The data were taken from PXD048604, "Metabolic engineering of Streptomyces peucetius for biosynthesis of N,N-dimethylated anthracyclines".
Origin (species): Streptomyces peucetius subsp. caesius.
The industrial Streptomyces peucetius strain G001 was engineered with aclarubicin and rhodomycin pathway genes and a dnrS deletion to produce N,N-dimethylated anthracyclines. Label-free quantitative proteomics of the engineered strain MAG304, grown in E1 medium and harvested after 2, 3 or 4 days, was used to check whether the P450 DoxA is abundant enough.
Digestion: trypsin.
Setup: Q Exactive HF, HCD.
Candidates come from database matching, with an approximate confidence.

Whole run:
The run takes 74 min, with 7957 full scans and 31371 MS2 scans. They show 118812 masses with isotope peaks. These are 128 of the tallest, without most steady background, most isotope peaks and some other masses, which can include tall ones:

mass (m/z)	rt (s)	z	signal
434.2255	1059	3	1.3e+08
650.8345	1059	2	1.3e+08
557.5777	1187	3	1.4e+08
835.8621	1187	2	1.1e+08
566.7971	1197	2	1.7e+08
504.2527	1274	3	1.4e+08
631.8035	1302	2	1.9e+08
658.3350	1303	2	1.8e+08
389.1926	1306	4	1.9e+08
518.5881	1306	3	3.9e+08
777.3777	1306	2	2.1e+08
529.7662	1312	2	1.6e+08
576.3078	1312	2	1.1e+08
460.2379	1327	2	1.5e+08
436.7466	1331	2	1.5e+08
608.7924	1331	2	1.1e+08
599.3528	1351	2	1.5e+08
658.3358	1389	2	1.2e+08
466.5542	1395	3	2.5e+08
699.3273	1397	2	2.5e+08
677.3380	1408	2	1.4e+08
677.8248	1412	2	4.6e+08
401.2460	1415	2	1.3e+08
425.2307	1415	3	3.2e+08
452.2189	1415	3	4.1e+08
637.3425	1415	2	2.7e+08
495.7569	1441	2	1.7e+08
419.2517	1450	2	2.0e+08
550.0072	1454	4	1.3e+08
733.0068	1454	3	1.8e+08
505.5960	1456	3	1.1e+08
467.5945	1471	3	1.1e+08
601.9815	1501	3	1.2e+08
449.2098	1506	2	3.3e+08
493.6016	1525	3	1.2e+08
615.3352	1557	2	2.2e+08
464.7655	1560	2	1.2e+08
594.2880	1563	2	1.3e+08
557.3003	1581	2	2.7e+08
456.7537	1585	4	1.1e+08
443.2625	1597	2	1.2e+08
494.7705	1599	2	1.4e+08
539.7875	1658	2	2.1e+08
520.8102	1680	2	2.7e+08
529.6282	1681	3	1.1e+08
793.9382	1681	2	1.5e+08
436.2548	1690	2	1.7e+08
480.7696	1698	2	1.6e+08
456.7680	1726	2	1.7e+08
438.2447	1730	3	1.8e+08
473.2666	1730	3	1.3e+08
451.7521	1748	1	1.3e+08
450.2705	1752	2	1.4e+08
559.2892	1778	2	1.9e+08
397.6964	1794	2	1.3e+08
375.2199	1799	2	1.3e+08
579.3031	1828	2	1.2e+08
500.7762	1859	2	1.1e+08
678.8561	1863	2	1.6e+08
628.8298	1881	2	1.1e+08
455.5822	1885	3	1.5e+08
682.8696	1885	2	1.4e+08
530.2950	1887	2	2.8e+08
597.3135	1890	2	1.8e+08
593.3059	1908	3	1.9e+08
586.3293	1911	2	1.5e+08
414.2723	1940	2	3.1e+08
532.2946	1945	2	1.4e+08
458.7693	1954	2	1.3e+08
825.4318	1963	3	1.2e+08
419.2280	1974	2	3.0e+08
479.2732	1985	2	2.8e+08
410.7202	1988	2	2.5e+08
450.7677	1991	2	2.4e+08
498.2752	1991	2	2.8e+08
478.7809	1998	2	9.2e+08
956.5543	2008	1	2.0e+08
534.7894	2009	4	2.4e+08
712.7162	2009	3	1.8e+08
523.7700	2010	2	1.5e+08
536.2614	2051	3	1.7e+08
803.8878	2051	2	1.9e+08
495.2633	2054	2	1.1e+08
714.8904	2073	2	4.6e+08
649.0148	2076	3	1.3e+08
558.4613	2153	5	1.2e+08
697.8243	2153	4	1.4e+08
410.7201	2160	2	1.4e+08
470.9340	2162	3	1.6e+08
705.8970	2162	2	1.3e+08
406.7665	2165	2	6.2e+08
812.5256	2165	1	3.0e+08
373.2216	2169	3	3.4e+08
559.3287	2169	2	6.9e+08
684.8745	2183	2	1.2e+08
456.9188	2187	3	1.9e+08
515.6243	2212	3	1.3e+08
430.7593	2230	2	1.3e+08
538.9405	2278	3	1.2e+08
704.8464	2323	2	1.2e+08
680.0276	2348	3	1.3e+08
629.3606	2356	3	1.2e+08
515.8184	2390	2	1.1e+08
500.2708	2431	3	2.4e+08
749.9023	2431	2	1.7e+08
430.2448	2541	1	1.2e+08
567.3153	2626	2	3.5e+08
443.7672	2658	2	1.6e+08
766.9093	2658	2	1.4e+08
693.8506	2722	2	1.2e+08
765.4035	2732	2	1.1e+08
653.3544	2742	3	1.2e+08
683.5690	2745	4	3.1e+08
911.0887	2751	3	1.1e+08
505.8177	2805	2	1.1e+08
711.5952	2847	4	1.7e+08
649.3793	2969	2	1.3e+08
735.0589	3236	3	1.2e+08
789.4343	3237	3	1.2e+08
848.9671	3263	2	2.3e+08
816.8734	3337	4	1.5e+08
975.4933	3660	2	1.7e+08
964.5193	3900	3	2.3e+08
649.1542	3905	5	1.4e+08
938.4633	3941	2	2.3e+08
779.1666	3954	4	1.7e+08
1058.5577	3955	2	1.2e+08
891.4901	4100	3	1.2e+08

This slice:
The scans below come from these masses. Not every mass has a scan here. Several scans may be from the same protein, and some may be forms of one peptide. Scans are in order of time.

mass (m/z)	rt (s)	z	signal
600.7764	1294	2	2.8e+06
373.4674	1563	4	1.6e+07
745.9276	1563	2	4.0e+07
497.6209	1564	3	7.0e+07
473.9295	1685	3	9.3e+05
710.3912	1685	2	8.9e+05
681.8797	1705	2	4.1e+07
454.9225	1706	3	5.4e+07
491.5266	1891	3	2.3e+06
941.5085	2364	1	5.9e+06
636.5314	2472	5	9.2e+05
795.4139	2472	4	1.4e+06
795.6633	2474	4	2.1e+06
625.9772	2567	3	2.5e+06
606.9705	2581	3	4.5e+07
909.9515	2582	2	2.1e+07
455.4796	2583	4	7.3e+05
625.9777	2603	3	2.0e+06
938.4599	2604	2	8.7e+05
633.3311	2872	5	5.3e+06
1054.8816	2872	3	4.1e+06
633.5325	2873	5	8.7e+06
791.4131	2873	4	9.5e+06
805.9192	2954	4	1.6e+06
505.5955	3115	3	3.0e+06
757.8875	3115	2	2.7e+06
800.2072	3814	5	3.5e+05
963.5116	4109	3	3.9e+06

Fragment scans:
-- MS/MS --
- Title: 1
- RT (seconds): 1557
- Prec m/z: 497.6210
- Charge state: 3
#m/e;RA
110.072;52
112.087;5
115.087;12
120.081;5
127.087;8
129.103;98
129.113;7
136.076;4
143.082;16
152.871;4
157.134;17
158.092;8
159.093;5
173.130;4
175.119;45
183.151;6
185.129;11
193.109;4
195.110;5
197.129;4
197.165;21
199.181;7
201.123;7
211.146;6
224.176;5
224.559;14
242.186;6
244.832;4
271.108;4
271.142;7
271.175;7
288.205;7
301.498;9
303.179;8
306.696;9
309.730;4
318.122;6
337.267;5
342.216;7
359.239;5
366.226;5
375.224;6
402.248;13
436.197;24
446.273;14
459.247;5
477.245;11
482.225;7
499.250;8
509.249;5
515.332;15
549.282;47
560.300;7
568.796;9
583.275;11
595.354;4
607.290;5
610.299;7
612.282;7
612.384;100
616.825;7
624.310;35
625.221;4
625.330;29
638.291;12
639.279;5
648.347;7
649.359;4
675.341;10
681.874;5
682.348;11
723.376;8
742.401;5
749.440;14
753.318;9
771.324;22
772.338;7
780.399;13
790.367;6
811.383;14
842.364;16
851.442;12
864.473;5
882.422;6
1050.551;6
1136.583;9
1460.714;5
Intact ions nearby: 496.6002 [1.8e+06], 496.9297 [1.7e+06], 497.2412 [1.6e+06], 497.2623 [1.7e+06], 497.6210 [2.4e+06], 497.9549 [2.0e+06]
Peak labels:
- y1, 175.119
- y2, 303.179
- y3, 402.248
- y4, 515.332
- y5, 612.384
- y5^2, 306.696
- y6, 749.440
- y6^2, 375.224
- y10, 1136.583
- y10^2, 568.796
- y11^2, 625.330
- y12^2, 681.874
- b2, 242.186
- b7, 742.401
- y1-NH3, 158.092
- y5-NH3, 595.354
- y8-NH3^2, 459.247
- y11-NH3^2, 616.825
- b2-H2O, 224.176
- imm H, 110.072
- imm R-NH3, 112.087
- imm R, 129.113
Ranked matches:
1. KILSDANHPLVQR: 99%
Protein: Succinate--CoA ligase [ADP-forming] subunit beta (sucC, A0ABY6IA98)
Probable co-eluting peptide: EGRPSEDAVLTC(cam)R (3+, m/z 497.24): y3 436.197, y4 549.282, y5 648.347, b7 771.324, b8 842.364

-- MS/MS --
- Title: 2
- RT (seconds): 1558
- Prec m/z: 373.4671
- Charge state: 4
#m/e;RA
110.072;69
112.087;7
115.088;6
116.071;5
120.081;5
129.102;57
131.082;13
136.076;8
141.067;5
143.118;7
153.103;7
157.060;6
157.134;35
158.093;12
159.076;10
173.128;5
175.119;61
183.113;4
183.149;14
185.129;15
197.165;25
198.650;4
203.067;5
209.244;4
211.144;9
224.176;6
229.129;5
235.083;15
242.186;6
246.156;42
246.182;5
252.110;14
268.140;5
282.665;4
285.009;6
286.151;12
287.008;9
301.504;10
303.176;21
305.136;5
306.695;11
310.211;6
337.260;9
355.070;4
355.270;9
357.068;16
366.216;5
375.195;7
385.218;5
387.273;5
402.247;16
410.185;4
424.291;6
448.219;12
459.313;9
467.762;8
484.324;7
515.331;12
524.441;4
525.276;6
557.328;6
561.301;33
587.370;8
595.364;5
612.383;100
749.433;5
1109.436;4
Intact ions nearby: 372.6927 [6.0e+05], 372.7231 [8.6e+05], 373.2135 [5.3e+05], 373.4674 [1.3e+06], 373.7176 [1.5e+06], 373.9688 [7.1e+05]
The same neutral mass as scan 1, in a different charge state and at about the same time. Shared peaks include that scan's b2, y1, y2, y3, y4, y5, y5^2 and y6.
Peak labels:
- y1, 175.119
- y2, 303.176
- y3, 402.247
- y4, 515.331
- y5, 612.383
- y5^2, 306.695
- y6, 749.433
- y8^2, 467.762
- y9^2, 525.276
- b2, 242.186
- b3, 355.270
- b5, 557.328
- y1-NH3, 158.093
- y2-NH3, 286.151
- y3-NH3, 385.218
- y5-NH3, 595.364
- b2-H2O, 224.176
- b3-H2O, 337.260
- b4-H2O, 424.291
- internal PL-CO, 183.149
- internal SD, 203.067
- internal PL, 211.144
- internal NH, 252.110
- internal PLV, 310.211
- imm H, 110.072
- imm R-NH3, 112.087
Ranked matches:
1. KILSDANHPLVQR: 99%
Protein: Succinate--CoA ligase [ADP-forming] subunit beta (sucC, A0ABY6IA98)

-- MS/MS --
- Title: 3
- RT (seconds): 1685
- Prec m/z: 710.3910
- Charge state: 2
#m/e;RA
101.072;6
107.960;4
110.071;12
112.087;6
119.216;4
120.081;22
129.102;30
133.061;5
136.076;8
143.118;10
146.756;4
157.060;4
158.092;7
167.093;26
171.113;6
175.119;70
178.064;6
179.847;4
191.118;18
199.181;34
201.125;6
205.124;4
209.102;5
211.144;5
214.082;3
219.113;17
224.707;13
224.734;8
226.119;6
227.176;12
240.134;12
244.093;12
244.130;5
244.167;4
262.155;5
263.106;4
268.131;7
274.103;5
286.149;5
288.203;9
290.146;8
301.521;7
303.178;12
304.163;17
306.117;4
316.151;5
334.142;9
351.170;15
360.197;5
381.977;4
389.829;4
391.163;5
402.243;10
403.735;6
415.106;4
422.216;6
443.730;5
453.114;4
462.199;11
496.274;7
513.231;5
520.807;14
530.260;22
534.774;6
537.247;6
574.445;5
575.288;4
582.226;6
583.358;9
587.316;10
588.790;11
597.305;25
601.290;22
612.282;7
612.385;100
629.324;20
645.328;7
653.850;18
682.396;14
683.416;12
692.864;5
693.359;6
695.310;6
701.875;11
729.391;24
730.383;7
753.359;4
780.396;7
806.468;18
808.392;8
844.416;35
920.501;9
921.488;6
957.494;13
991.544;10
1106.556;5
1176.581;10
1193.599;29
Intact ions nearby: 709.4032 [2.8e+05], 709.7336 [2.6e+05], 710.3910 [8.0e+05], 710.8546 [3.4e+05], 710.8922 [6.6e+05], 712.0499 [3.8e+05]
Against scan 2, the neutral mass is about 71.07 Da lighter. Recurring here: scan 2's y1, y2, y3 and y5.
Peak labels:
- y1, 175.119
- y2, 303.178
- y3, 402.243
- y5, 612.385
- y6, 806.468
- y6^2, 403.735
- y7, 920.501
- y8, 991.544
- y8^2, 496.274
- y9, 1106.556
- y10, 1193.599
- y10^2, 597.305
- y11^2, 653.850
- b2, 227.176
- b7, 808.392
- y1-NH3, 158.092
- y2-NH3, 286.149
- y10-NH3, 1176.581
- y10-NH3^2, 588.790
- y11-NH3^2, 645.328
- a2, 199.181
- a7, 780.396
- precursor-NH3^2, 701.875
- internal SDA, 274.103
- internal LSD, 316.151
- imm Q, 101.072
- imm H, 110.071
- imm R-NH3, 112.087
Ranked matches:
1. ILSDANH(cam)PLVQR: 90%
Protein: Succinate--CoA ligase [ADP-forming] subunit beta (sucC, A0ABY6IA98)

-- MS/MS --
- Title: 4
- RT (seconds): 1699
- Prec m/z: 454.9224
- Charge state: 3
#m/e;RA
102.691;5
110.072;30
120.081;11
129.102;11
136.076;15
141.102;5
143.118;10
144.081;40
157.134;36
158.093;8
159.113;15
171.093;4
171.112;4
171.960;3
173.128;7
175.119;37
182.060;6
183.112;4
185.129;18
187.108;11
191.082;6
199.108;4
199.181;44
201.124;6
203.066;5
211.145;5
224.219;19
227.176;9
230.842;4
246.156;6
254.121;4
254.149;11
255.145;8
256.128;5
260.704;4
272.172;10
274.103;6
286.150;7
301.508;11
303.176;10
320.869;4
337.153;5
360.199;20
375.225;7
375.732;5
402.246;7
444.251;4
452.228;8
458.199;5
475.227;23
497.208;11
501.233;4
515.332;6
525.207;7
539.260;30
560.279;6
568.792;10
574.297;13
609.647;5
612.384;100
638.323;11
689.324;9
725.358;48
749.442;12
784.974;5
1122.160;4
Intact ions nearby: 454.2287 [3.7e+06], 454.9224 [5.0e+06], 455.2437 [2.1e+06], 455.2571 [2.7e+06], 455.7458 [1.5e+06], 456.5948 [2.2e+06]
Compared with scan 3, the neutral mass is about 57.02 Da lighter. The peaks in common include scan 3's b2, y1, y2, y3 and y5. Shifted by that mass, divided by the ion's charge: that scan's y6 to 749.442, y6^2 to 375.225, y10^2 to 568.792.
Peak labels:
- y1, 175.119
- y2, 303.176
- y3, 402.246
- y4, 515.332
- y5, 612.384
- y6, 749.442
- y6^2, 375.225
- y10^2, 568.792
- b2, 227.176
- y1-NH3, 158.093
- y2-NH3, 286.150
- y10-NH3^2, 560.279
- a2, 199.181
- internal SDA, 274.103
- imm H, 110.072
Ranked matches:
1. ILSDANHPLVQR: 99%
Protein: Succinate--CoA ligase [ADP-forming] subunit beta (sucC, A0ABY6IA98)

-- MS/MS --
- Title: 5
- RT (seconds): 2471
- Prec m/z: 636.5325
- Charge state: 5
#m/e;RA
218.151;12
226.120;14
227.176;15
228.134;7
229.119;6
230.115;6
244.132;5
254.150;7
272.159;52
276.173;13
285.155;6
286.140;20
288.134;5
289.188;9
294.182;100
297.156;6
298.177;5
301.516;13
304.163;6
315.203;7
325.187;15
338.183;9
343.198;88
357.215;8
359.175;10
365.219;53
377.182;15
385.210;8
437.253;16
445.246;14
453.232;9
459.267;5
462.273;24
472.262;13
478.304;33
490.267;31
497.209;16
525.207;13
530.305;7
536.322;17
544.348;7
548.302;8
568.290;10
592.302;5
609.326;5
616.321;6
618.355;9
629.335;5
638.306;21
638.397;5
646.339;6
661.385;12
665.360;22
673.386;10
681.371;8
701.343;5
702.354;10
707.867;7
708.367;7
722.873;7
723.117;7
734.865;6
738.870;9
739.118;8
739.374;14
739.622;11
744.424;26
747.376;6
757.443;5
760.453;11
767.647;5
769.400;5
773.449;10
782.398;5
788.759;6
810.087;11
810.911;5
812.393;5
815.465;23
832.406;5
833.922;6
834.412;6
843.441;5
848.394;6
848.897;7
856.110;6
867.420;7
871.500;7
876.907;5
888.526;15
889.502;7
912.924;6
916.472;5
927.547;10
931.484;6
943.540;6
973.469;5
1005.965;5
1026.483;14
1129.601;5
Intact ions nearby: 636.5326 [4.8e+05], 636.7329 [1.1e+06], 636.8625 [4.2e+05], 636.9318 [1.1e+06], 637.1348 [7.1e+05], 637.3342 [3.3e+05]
Peak labels:
- y2, 218.151
- y3, 289.188
- y6, 544.348
- y7, 673.386
- y8, 744.424
- y9, 815.465
- y10, 943.540
- y12, 1129.601
- y14^2, 629.335
- y17^2, 810.911
- y24^3, 810.087
- b2, 227.176
- b23^3, 812.393
- y3-NH3, 272.159
- y4-NH3, 343.198
- b9-H2O^2, 472.262
- internal AAAA, 285.155
- internal AAEL, 385.210
Ranked matches:
1. ILSDANHPLVQRVDTM(ox)DGAADKAAELAAAAK: 90%
Protein: Succinate--CoA ligase [ADP-forming] subunit beta (sucC, A0ABY6IA98)

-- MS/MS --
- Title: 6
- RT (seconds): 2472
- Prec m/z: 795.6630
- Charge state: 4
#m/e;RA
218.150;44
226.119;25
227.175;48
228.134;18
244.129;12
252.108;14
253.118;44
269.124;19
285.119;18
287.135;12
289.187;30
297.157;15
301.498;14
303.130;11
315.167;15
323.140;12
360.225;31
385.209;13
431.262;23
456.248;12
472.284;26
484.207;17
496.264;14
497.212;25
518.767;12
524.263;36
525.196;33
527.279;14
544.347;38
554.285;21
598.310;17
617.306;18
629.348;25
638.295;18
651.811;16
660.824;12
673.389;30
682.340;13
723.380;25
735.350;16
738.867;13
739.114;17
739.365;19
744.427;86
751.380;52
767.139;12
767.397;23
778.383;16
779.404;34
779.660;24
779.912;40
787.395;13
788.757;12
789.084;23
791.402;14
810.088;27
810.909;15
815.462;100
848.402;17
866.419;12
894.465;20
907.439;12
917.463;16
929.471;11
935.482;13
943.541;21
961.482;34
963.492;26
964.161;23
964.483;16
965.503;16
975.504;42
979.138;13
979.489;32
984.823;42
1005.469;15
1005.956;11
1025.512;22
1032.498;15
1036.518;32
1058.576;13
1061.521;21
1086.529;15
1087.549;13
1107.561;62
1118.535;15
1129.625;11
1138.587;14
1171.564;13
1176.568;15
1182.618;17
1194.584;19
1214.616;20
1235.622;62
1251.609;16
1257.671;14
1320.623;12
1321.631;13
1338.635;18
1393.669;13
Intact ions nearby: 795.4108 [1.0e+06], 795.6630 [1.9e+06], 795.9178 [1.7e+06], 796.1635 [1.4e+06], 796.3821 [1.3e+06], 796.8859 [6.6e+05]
Peak labels:
- y2, 218.150
- y3, 289.187
- y4, 360.225
- y5, 431.262
- y6, 544.347
- y7, 673.389
- y8, 744.427
- y9, 815.462
- y10, 943.541
- y10^2, 472.284
- y11, 1058.576
- y12, 1129.625
- y14, 1257.671
- y14^2, 629.348
- y17^2, 810.909
- y24^2, 1214.616
- y24^3, 810.088
- y27^3, 917.463
- y29^3, 984.823
- y29^4, 738.867
- y30^4, 767.139
- b2, 227.175
- b7, 751.380
- b14^2, 779.912
- b17^2, 961.482
- b19^2, 1025.512
- b21^2, 1118.535
- b28^3, 964.161
- a7, 723.380
- internal ADK, 315.167
- internal AAEL, 385.209
- y29^4 M+1, 739.114
- y29^4 M+2, 739.365
Ranked matches:
1. ILSDANHPLVQRVDTM(ox)DGAADKAAELAAAAK isolated at M+1: 99%
Protein: Succinate--CoA ligase [ADP-forming] subunit beta (sucC, A0ABY6IA98)

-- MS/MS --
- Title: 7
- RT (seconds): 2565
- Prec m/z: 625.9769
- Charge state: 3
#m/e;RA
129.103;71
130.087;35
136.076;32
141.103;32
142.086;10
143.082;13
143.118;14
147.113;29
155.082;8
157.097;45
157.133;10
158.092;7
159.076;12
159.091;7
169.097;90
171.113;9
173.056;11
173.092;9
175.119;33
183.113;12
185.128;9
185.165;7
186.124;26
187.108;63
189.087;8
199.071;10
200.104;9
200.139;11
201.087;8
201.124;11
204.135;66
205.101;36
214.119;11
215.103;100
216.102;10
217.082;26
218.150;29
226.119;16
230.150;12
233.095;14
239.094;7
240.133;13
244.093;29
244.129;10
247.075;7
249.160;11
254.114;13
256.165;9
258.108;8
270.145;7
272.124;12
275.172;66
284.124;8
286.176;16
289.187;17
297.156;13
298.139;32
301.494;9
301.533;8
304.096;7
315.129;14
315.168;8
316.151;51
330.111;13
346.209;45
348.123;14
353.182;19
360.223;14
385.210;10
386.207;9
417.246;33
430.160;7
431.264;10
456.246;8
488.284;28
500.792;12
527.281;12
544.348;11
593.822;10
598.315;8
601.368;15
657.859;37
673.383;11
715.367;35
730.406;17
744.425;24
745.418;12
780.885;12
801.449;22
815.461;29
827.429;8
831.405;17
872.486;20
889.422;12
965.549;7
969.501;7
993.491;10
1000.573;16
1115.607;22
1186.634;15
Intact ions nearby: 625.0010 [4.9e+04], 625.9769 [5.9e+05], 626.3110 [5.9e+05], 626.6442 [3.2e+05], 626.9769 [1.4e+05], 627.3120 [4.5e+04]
Peak labels:
- y1, 147.113
- y2, 218.150
- y3, 289.187
- y4, 360.223
- y5, 431.264
- y6, 544.348
- y7, 673.383
- y8, 744.425
- y9, 815.461
- y10, 1000.573
- y10^2, 500.792
- y11, 1115.607
- y12, 1186.634
- y12^2, 593.822
- y14^2, 657.859
- y15^2, 715.367
- y16^2, 780.885
- y17^2, 831.405
- b2, 215.103
- b3, 316.151
- y1-H2O, 129.103
- y1-NH3, 130.087
- y2-H2O, 200.139
- y2-NH3, 201.124
- b3-H2O, 298.139
- a2, 187.108
- internal GAA, 200.104
- internal AAA, 214.119
- internal DGA, 244.093
- internal AAE-H2O, 254.114
- internal LAA, 256.165
- internal AAD, 258.108
- internal AAE, 272.124
- internal MDG, 304.096
- internal DGAA, 315.129
- internal DTM-H2O, 330.111
- internal DTM, 348.123
- internal AAEL, 385.210
Ranked matches:
1. VDTMDGAADK(cam)AAELAAAAK: 35%
2. VDTMDGAADKAAE(cam)LAAAAK: 10%
Too few site-determining ions to place the modification firmly.
Protein: Succinate--CoA ligase [ADP-forming] subunit beta (sucC, A0ABY6IA98), if the peptide is right

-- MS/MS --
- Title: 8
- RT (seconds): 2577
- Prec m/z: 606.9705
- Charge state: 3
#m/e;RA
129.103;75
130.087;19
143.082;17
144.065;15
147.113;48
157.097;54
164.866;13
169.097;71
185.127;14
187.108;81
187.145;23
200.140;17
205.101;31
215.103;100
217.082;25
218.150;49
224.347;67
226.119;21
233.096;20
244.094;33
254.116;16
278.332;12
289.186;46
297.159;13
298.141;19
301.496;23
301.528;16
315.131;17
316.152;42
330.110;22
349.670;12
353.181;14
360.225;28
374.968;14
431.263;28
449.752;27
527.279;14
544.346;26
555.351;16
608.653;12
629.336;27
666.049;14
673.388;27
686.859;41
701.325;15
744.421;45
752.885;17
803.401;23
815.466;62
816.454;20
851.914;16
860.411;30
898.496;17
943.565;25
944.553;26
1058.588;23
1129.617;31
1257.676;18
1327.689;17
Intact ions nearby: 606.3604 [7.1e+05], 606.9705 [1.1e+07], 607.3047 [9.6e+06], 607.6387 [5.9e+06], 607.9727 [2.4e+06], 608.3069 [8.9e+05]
Compared with scan 5, this peptide measures about 1359.74 Da lighter. Recurring here: scan 5's y2, y3, y6, y7, y8, y9, y12 and y14^2.
Peak labels:
- y1, 147.113
- y2, 218.150
- y3, 289.186
- y4, 360.225
- y5, 431.263
- y6, 544.346
- y7, 673.388
- y8, 744.421
- y9, 815.466
- y10, 943.565
- y11, 1058.588
- y12, 1129.617
- y14, 1257.676
- y14^2, 629.336
- y15^2, 686.859
- y18^2, 860.411
- b2, 215.103
- b3, 316.152
- y1-H2O, 129.103
- y1-NH3, 130.087
- y2-H2O, 200.140
- y18-NH3^2, 851.914
- b3-H2O, 298.141
- a2, 187.108
- internal AA, 143.082
- internal LA, 185.127
- internal TM-CO, 205.101
- internal DT, 217.082
- internal TM, 233.096
- internal DGA, 244.094
- internal DGAA, 315.131
Ranked matches:
1. VDTMDGAADKAAELAAAAK: 99%
Protein: Succinate--CoA ligase [ADP-forming] subunit beta (sucC, A0ABY6IA98)

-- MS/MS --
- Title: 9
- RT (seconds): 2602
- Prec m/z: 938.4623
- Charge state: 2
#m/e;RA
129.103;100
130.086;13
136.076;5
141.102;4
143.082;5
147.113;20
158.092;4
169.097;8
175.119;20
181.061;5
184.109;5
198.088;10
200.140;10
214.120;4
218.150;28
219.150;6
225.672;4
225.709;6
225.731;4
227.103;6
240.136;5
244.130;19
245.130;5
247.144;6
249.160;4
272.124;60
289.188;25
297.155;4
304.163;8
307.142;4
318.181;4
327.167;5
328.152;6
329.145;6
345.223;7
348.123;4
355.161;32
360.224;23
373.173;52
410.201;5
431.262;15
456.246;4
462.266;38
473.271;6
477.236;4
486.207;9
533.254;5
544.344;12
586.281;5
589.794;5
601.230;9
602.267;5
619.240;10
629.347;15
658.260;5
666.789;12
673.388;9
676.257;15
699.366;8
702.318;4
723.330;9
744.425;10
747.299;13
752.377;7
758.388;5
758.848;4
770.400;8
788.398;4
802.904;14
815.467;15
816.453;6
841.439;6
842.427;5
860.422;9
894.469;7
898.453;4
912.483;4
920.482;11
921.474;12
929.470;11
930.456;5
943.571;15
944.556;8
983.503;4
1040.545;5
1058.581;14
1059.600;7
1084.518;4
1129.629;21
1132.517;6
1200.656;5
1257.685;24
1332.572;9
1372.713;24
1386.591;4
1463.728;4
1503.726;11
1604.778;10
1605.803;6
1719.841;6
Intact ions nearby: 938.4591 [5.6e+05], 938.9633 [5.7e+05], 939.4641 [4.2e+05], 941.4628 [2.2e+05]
Compared with scan 8, this peptide measures about 57.02 Da heavier. Recurring here: that scan's y8, y9, y10, y11, y12, y14, y14^2 and y18^2. Moved by the same mass: that scan's b2 to 272.124, b3 to 373.173.
Peak labels:
- y1, 147.113
- y2, 218.150
- y3, 289.188
- y4, 360.224
- y5, 431.262
- y6, 544.344
- y7, 673.388
- y8, 744.425
- y9, 815.467
- y10, 943.571
- y11, 1058.581
- y12, 1129.629
- y13, 1200.656
- y14, 1257.685
- y14^2, 629.347
- y15, 1372.713
- y16, 1503.726
- y16^2, 752.377
- y17, 1604.778
- y17^2, 802.904
- y18, 1719.841
- y18^2, 860.422
- b2, 272.124
- b3, 373.173
- b5, 619.240
- b6, 676.257
- b7, 747.299
- b12^2, 602.267
- b13, 1332.572
- b13^2, 666.789
- b14^2, 723.330
- b15^2, 758.848
- y1-NH3, 130.086
- y2-H2O, 200.140
- b3-H2O, 355.161
- b4-H2O, 486.207
- b5-H2O, 601.230
- b6-H2O, 658.260
- a1, 129.103
- a2, 244.130
- precursor-H2O^2, 929.470
- internal AA, 143.082
- internal AAA, 214.120
- internal DTM, 348.123
Ranked matches:
1. (cam)-VDTMDGAADKAAELAAAAK: 85%
Protein: Succinate--CoA ligase [ADP-forming] subunit beta (sucC, A0ABY6IA98)

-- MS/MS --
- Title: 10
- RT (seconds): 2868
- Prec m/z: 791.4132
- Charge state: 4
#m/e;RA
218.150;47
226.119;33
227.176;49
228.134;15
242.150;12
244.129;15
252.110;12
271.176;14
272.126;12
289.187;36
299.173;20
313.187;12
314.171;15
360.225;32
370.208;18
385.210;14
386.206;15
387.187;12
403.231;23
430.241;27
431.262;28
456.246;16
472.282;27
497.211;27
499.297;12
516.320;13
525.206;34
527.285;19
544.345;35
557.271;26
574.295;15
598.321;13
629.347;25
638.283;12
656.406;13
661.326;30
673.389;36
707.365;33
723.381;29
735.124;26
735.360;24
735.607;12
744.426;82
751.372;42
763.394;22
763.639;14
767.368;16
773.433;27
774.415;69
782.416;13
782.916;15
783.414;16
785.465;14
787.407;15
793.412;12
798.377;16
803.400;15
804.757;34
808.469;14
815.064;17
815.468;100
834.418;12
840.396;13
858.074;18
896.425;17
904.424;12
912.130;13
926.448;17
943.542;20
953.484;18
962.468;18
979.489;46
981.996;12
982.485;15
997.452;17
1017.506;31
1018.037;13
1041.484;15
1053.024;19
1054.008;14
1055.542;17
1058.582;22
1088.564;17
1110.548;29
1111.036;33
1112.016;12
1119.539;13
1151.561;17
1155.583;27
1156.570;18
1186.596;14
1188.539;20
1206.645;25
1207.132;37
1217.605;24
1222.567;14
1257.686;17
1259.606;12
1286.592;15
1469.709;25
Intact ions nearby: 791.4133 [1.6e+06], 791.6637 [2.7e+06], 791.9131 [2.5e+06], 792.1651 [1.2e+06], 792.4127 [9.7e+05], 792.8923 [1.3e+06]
Relative to scan 5, this peptide measures about 16.00 Da lighter. Shared peaks include scan 5's b2, y2, y3, y6, y7, y8, y9 and y14^2. Moved by the same mass, divided by the ion's charge: scan 5's y24^3 to 804.757.
Peak labels:
- y2, 218.150
- y3, 289.187
- y4, 360.225
- y5, 431.262
- y6, 544.345
- y7, 673.389
- y8, 744.426
- y9, 815.468
- y10^2, 472.282
- y11, 1058.582
- y14, 1257.686
- y14^2, 629.347
- y24^2, 1206.645
- y24^3, 804.757
- y27^3, 912.130
- y29^3, 979.489
- b2, 227.176
- b7, 751.372
- b17^2, 953.484
- b18^2, 981.996
- b19^2, 1017.506
- b20^2, 1053.024
- b21^2, 1110.548
- b29^3, 982.485
- y3-H2O, 271.176
- a7, 723.381
- internal AAE, 272.126
- internal AEL, 314.171
- internal AAEL, 385.210
- internal AADK, 386.206
- internal LSDA, 387.187
Ranked matches:
1. ILSDANHPLVQRVDTMDGAADKAAELAAAAK: 99%
Protein: Succinate--CoA ligase [ADP-forming] subunit beta (sucC, A0ABY6IA98)

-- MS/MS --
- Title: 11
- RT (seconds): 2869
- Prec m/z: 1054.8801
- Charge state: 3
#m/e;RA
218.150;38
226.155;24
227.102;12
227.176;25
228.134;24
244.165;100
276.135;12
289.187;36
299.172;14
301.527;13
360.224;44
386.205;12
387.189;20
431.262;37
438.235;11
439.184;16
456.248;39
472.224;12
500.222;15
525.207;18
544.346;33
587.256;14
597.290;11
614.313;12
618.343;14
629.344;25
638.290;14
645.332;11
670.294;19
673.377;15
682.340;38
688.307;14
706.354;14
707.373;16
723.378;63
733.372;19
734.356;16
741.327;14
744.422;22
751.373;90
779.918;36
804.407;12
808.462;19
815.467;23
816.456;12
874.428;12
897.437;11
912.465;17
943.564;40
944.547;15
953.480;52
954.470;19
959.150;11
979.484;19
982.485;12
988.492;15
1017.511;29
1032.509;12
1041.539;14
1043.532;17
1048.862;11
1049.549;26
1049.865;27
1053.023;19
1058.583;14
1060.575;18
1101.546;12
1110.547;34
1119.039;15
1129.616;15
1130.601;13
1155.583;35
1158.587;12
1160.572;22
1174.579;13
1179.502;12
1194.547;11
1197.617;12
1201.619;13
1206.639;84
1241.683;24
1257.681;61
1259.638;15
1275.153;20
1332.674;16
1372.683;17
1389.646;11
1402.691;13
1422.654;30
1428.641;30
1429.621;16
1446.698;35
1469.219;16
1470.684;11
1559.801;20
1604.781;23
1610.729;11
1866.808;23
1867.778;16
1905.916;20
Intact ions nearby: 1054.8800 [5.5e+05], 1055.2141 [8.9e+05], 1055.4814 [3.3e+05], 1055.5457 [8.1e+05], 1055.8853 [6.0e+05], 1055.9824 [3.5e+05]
The same neutral mass as scan 10, at another charge and at about the same time. Recurring here: scan 10's y6, y7, y8, y9, y11, y14, y14^2 and y24^2.
Peak labels:
- y2, 218.150
- y3, 289.187
- y4, 360.224
- y5, 431.262
- y6, 544.346
- y7, 673.377
- y8, 744.422
- y9, 815.467
- y10, 943.564
- y11, 1058.583
- y12, 1129.616
- y14, 1257.681
- y14^2, 629.344
- y15, 1372.683
- y17, 1604.781
- y22^2, 1101.546
- y24^2, 1206.639
- y25^2, 1275.153
- b2, 227.176
- b6, 614.313
- b7, 751.373
- b10, 1060.575
- b14^2, 779.918
- b17, 1905.916
- b17^2, 953.480
- b19^2, 1017.511
- b20^2, 1053.023
- b21^2, 1110.547
- b22^2, 1174.579
- y11-NH3, 1041.539
- y20-NH3^2, 979.484
- y24-H2O^2, 1197.617
- b6-NH3, 597.290
- b7-H2O, 733.372
- b7-NH3, 734.356
- b10-NH3, 1043.532
- a7, 723.378
- precursor-H2O^3, 1048.862
- internal LSDA, 387.189
Ranked matches:
1. ILSDANHPLVQRVDTMDGAADKAAELAAAAK: 99%
Protein: Succinate--CoA ligase [ADP-forming] subunit beta (sucC, A0ABY6IA98)
Probable co-eluting peptide: VQASYIGTQGADLADTLQEK (2+, m/z 1054.53): b2 228.134, b3 299.172, b4 386.205, y5 618.343, y7 804.407, y11 1160.572, y14 1446.698, y15 1559.801

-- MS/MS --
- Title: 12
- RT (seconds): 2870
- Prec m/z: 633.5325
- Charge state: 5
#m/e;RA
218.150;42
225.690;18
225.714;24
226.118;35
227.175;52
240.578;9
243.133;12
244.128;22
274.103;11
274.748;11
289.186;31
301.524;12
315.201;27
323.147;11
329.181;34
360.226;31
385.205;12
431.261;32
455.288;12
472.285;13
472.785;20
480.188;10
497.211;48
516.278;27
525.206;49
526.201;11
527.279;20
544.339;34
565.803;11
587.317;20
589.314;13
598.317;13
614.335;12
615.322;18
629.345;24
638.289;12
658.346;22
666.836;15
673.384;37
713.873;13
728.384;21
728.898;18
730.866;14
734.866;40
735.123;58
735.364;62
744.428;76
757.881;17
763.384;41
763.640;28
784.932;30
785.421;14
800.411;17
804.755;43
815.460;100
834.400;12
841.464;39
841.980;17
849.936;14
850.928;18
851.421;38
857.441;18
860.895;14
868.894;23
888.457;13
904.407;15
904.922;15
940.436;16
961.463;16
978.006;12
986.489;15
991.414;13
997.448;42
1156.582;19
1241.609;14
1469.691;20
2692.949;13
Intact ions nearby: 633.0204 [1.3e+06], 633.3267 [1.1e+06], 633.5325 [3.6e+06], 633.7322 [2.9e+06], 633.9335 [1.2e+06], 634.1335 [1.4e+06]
Peak labels:
- y2, 218.150
- y3, 289.186
- y4, 360.226
- y5, 431.261
- y6, 544.339
- y7, 673.384
- y8, 744.428
- y9, 815.460
- y10^2, 472.285
- y14^2, 629.345
- y24^3, 804.755
- y26^3, 888.457
- b2, 227.175
- internal SDA, 274.103
- internal ANH, 323.147
- internal AAEL, 385.205
- y10^2 M+1, 472.785
Ranked matches:
1. ILSDANHPLVQRVDTMDGAADKAAELAAAAK isolated at M+1: 90%
Protein: Succinate--CoA ligase [ADP-forming] subunit beta (sucC, A0ABY6IA98)

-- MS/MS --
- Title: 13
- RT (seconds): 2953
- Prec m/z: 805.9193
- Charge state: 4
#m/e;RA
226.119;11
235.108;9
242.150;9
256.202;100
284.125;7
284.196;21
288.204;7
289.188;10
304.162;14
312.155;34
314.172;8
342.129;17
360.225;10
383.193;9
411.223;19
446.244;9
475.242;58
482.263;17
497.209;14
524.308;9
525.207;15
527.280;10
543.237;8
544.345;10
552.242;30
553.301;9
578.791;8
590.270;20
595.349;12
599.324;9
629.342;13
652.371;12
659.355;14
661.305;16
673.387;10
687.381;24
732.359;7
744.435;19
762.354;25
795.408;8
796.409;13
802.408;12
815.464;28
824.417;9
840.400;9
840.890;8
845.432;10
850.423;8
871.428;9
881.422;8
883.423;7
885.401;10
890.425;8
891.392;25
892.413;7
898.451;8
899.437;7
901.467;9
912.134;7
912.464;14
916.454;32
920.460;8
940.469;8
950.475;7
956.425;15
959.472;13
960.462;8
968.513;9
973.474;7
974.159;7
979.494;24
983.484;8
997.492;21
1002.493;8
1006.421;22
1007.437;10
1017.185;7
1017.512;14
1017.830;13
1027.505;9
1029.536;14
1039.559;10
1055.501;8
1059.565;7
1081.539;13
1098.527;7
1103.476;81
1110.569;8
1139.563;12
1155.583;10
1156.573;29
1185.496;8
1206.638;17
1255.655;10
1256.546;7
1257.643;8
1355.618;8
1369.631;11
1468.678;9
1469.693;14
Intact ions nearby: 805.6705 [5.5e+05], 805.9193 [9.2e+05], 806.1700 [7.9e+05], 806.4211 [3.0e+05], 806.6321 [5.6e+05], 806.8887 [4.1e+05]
Peak labels: -
Ranked matches: unknown

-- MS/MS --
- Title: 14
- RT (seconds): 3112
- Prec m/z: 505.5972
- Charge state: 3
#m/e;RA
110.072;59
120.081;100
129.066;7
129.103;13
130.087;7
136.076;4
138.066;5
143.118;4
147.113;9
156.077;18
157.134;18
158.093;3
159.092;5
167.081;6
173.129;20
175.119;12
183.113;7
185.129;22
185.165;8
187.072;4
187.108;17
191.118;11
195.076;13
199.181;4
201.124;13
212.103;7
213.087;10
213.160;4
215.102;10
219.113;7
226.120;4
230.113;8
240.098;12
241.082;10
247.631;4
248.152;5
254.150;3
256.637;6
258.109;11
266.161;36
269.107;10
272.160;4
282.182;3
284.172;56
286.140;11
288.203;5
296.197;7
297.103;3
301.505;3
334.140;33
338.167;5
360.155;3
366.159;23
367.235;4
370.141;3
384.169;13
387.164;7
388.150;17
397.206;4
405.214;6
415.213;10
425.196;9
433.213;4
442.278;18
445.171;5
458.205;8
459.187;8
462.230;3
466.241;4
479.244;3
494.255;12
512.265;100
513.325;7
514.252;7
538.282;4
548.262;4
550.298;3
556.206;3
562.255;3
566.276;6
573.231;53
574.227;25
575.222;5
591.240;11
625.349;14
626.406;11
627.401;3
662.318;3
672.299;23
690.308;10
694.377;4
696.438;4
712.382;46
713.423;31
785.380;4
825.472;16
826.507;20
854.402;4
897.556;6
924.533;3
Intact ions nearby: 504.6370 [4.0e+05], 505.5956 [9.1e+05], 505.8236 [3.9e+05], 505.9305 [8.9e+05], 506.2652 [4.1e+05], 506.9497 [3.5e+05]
Peak labels:
- y1, 147.113
- y2, 284.172
- y3, 415.213
- y4, 512.265
- y4^2, 256.637
- y5, 625.349
- y6, 712.382
- y7, 825.472
- y8, 924.533
- b2, 258.109
- b5, 591.240
- b6, 690.308
- y1-H2O, 129.103
- y1-NH3, 130.087
- y2-H2O, 266.161
- y4-H2O, 494.255
- y6-H2O, 694.377
- b2-H2O, 240.098
- b2-NH3, 241.082
- b3-H2O, 387.164
- b3-NH3, 388.150
- b4-H2O, 458.205
- b4-NH3, 459.187
- b5-H2O, 573.231
- b6-H2O, 672.299
- b7-H2O, 785.380
- a2, 230.113
- a6, 662.318
- internal LS-CO, 173.129
- internal LS-H2O, 183.113
- internal VL-CO, 185.165
- internal AD, 187.072
- internal DV-CO, 187.108
- internal FA-CO, 191.118
- internal LS, 201.124
- internal VL, 213.160
- internal DV, 215.102
- internal FA, 219.113
- internal MH, 269.107
- internal ADV, 286.140
- internal FAD, 334.140
- internal PMH, 366.159
- internal LPMH, 479.244
- imm H, 110.072
- imm F, 120.081
Ranked matches:
1. QEFADVLSLPMHK: 99%

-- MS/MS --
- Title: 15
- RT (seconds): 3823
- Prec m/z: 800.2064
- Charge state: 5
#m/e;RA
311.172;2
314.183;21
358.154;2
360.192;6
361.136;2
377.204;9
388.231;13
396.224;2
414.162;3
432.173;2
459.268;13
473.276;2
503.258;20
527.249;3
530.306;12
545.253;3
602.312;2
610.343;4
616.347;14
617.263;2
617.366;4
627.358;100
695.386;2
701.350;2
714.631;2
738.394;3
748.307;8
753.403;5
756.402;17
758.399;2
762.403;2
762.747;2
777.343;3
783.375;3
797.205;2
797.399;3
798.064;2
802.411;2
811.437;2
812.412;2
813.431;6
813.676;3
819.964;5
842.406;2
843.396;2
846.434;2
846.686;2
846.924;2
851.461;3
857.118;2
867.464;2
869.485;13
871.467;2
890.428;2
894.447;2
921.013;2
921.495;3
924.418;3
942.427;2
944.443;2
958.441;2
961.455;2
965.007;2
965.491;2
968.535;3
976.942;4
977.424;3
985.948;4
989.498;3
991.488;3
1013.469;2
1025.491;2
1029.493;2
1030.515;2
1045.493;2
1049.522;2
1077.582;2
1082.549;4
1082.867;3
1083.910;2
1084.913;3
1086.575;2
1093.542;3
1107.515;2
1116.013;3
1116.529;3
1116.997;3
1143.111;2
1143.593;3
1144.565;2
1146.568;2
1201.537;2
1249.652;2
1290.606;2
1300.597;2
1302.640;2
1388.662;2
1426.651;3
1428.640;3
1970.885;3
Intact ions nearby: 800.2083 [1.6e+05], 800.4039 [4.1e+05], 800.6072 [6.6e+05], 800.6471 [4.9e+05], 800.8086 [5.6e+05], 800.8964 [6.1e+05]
Peak labels:
- y5, 503.258
- y6, 616.347
- y7, 753.403
- y7^2, 377.204
- y15^2, 819.964
- y17^2, 921.013
- y20^2, 1077.582
- y21^2, 1143.111
- y21^3, 762.403
- y22^3, 811.437
- y23^3, 857.118
- y30^3, 1083.910
- b6, 617.263
- b7, 748.307
- b9, 944.443
- b12, 1201.537
- b13, 1300.597
- b14, 1428.640
- b15^2, 783.375
- y18-H2O^2, 968.535
- b19-H2O^2, 1013.469
Ranked matches:
1. AGSYTHMPVAEGVQHFMAELTTPHRVPSLVHLGAAER: 90%

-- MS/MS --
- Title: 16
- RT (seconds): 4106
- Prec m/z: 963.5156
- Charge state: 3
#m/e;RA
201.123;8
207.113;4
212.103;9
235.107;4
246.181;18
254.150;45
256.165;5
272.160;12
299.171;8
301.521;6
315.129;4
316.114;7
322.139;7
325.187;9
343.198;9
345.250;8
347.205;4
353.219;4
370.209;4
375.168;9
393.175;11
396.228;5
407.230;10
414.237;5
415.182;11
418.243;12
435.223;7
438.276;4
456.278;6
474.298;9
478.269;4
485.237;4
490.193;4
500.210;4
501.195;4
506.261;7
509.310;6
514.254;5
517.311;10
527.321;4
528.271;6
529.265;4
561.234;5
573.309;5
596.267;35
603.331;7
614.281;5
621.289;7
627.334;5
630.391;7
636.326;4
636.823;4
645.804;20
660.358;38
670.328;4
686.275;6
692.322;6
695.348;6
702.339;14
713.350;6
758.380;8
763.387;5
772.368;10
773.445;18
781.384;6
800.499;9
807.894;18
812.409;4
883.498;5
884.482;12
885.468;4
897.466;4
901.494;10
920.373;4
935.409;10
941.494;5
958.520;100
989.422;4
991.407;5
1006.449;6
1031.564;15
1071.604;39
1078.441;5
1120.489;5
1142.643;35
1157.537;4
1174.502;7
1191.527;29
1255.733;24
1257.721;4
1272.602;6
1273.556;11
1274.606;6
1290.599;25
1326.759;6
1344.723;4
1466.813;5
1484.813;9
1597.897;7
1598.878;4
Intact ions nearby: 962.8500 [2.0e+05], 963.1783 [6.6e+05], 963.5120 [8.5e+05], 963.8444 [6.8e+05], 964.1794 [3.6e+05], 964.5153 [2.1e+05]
Peak labels:
- y2, 246.181
- y3, 345.250
- y5, 603.331
- y6, 660.358
- y7, 773.445
- y8, 901.494
- y9, 958.520
- y10, 1071.604
- y11, 1142.643
- y12, 1255.733
- y13, 1326.759
- b2, 201.123
- b3, 272.160
- b4, 435.223
- b5, 506.261
- b6, 621.289
- b7, 692.322
- b9, 935.409
- b10, 1006.449
- b11, 1120.489
- b12, 1191.527
- b13, 1290.599
- y4-H2O, 456.278
- y9-NH3, 941.494
- y15-H2O, 1466.813
- b3-H2O, 254.150
- b10-NH3, 989.422
- b12-NH3, 1174.502
- a4, 407.230
- a5, 478.269
- internal AY-CO, 207.113
- internal AY, 235.107
- internal AIA, 256.165
- internal LGQ, 299.171
- internal ANE, 315.129
- internal GEE, 316.114
- internal SAY, 322.139
- internal IGTA, 343.198
- internal ALGQ, 370.209
- internal SAYA, 393.175
- internal GEEV, 415.182
Ranked matches:
1. ISAYADANEANAVIGTAIALGQLGEEVVK isolated at M+1: 90%

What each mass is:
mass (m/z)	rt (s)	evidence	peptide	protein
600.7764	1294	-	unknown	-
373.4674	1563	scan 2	KILSDANHPLVQR	sucC
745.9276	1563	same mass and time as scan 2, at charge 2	KILSDANHPLVQR	sucC
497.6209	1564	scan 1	KILSDANHPLVQR	sucC
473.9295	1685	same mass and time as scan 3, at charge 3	ILSDANH(cam)PLVQR	sucC
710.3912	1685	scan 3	ILSDANH(cam)PLVQR	sucC
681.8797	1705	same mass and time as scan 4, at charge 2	ILSDANHPLVQR	sucC
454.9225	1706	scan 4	ILSDANHPLVQR	sucC
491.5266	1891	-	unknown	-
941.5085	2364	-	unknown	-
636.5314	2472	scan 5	ILSDANHPLVQRVDTM(ox)DGAADKAAELAAAAK	sucC
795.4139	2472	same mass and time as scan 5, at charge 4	ILSDANHPLVQRVDTM(ox)DGAADKAAELAAAAK	sucC
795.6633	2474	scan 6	ILSDANHPLVQRVDTM(ox)DGAADKAAELAAAAK isolated at M+1	sucC
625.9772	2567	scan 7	VDTMDGAADK(cam)AAELAAAAK (only a guess)	sucC, if the peptide is right
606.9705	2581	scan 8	VDTMDGAADKAAELAAAAK	sucC
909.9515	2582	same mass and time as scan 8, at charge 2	VDTMDGAADKAAELAAAAK	sucC
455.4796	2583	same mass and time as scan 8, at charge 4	VDTMDGAADKAAELAAAAK	sucC
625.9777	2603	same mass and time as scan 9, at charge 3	(cam)-VDTMDGAADKAAELAAAAK	sucC
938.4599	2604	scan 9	(cam)-VDTMDGAADKAAELAAAAK	sucC
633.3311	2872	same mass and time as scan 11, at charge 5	ILSDANHPLVQRVDTMDGAADKAAELAAAAK	sucC
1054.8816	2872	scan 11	ILSDANHPLVQRVDTMDGAADKAAELAAAAK	sucC
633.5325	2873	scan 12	ILSDANHPLVQRVDTMDGAADKAAELAAAAK isolated at M+1	sucC
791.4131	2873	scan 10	ILSDANHPLVQRVDTMDGAADKAAELAAAAK	sucC
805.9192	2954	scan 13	unknown	-
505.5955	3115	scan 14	QEFADVLSLPMHK	-
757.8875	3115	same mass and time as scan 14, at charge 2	QEFADVLSLPMHK	-
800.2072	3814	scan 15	AGSYTHMPVAEGVQHFMAELTTPHRVPSLVHLGAAER	-
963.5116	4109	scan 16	ISAYADANEANAVIGTAIALGQLGEEVVK isolated at M+1	-

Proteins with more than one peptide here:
- Scans 1, 2, 3, 4, 5, 6, 8, 9, 10, 11 and 12: 4 peptides of Succinate--CoA ligase [ADP-forming] subunit beta (sucC, A0ABY6IA98). These scans cover residues 362-393 of its 393 residues. Scan 7 may belong here too.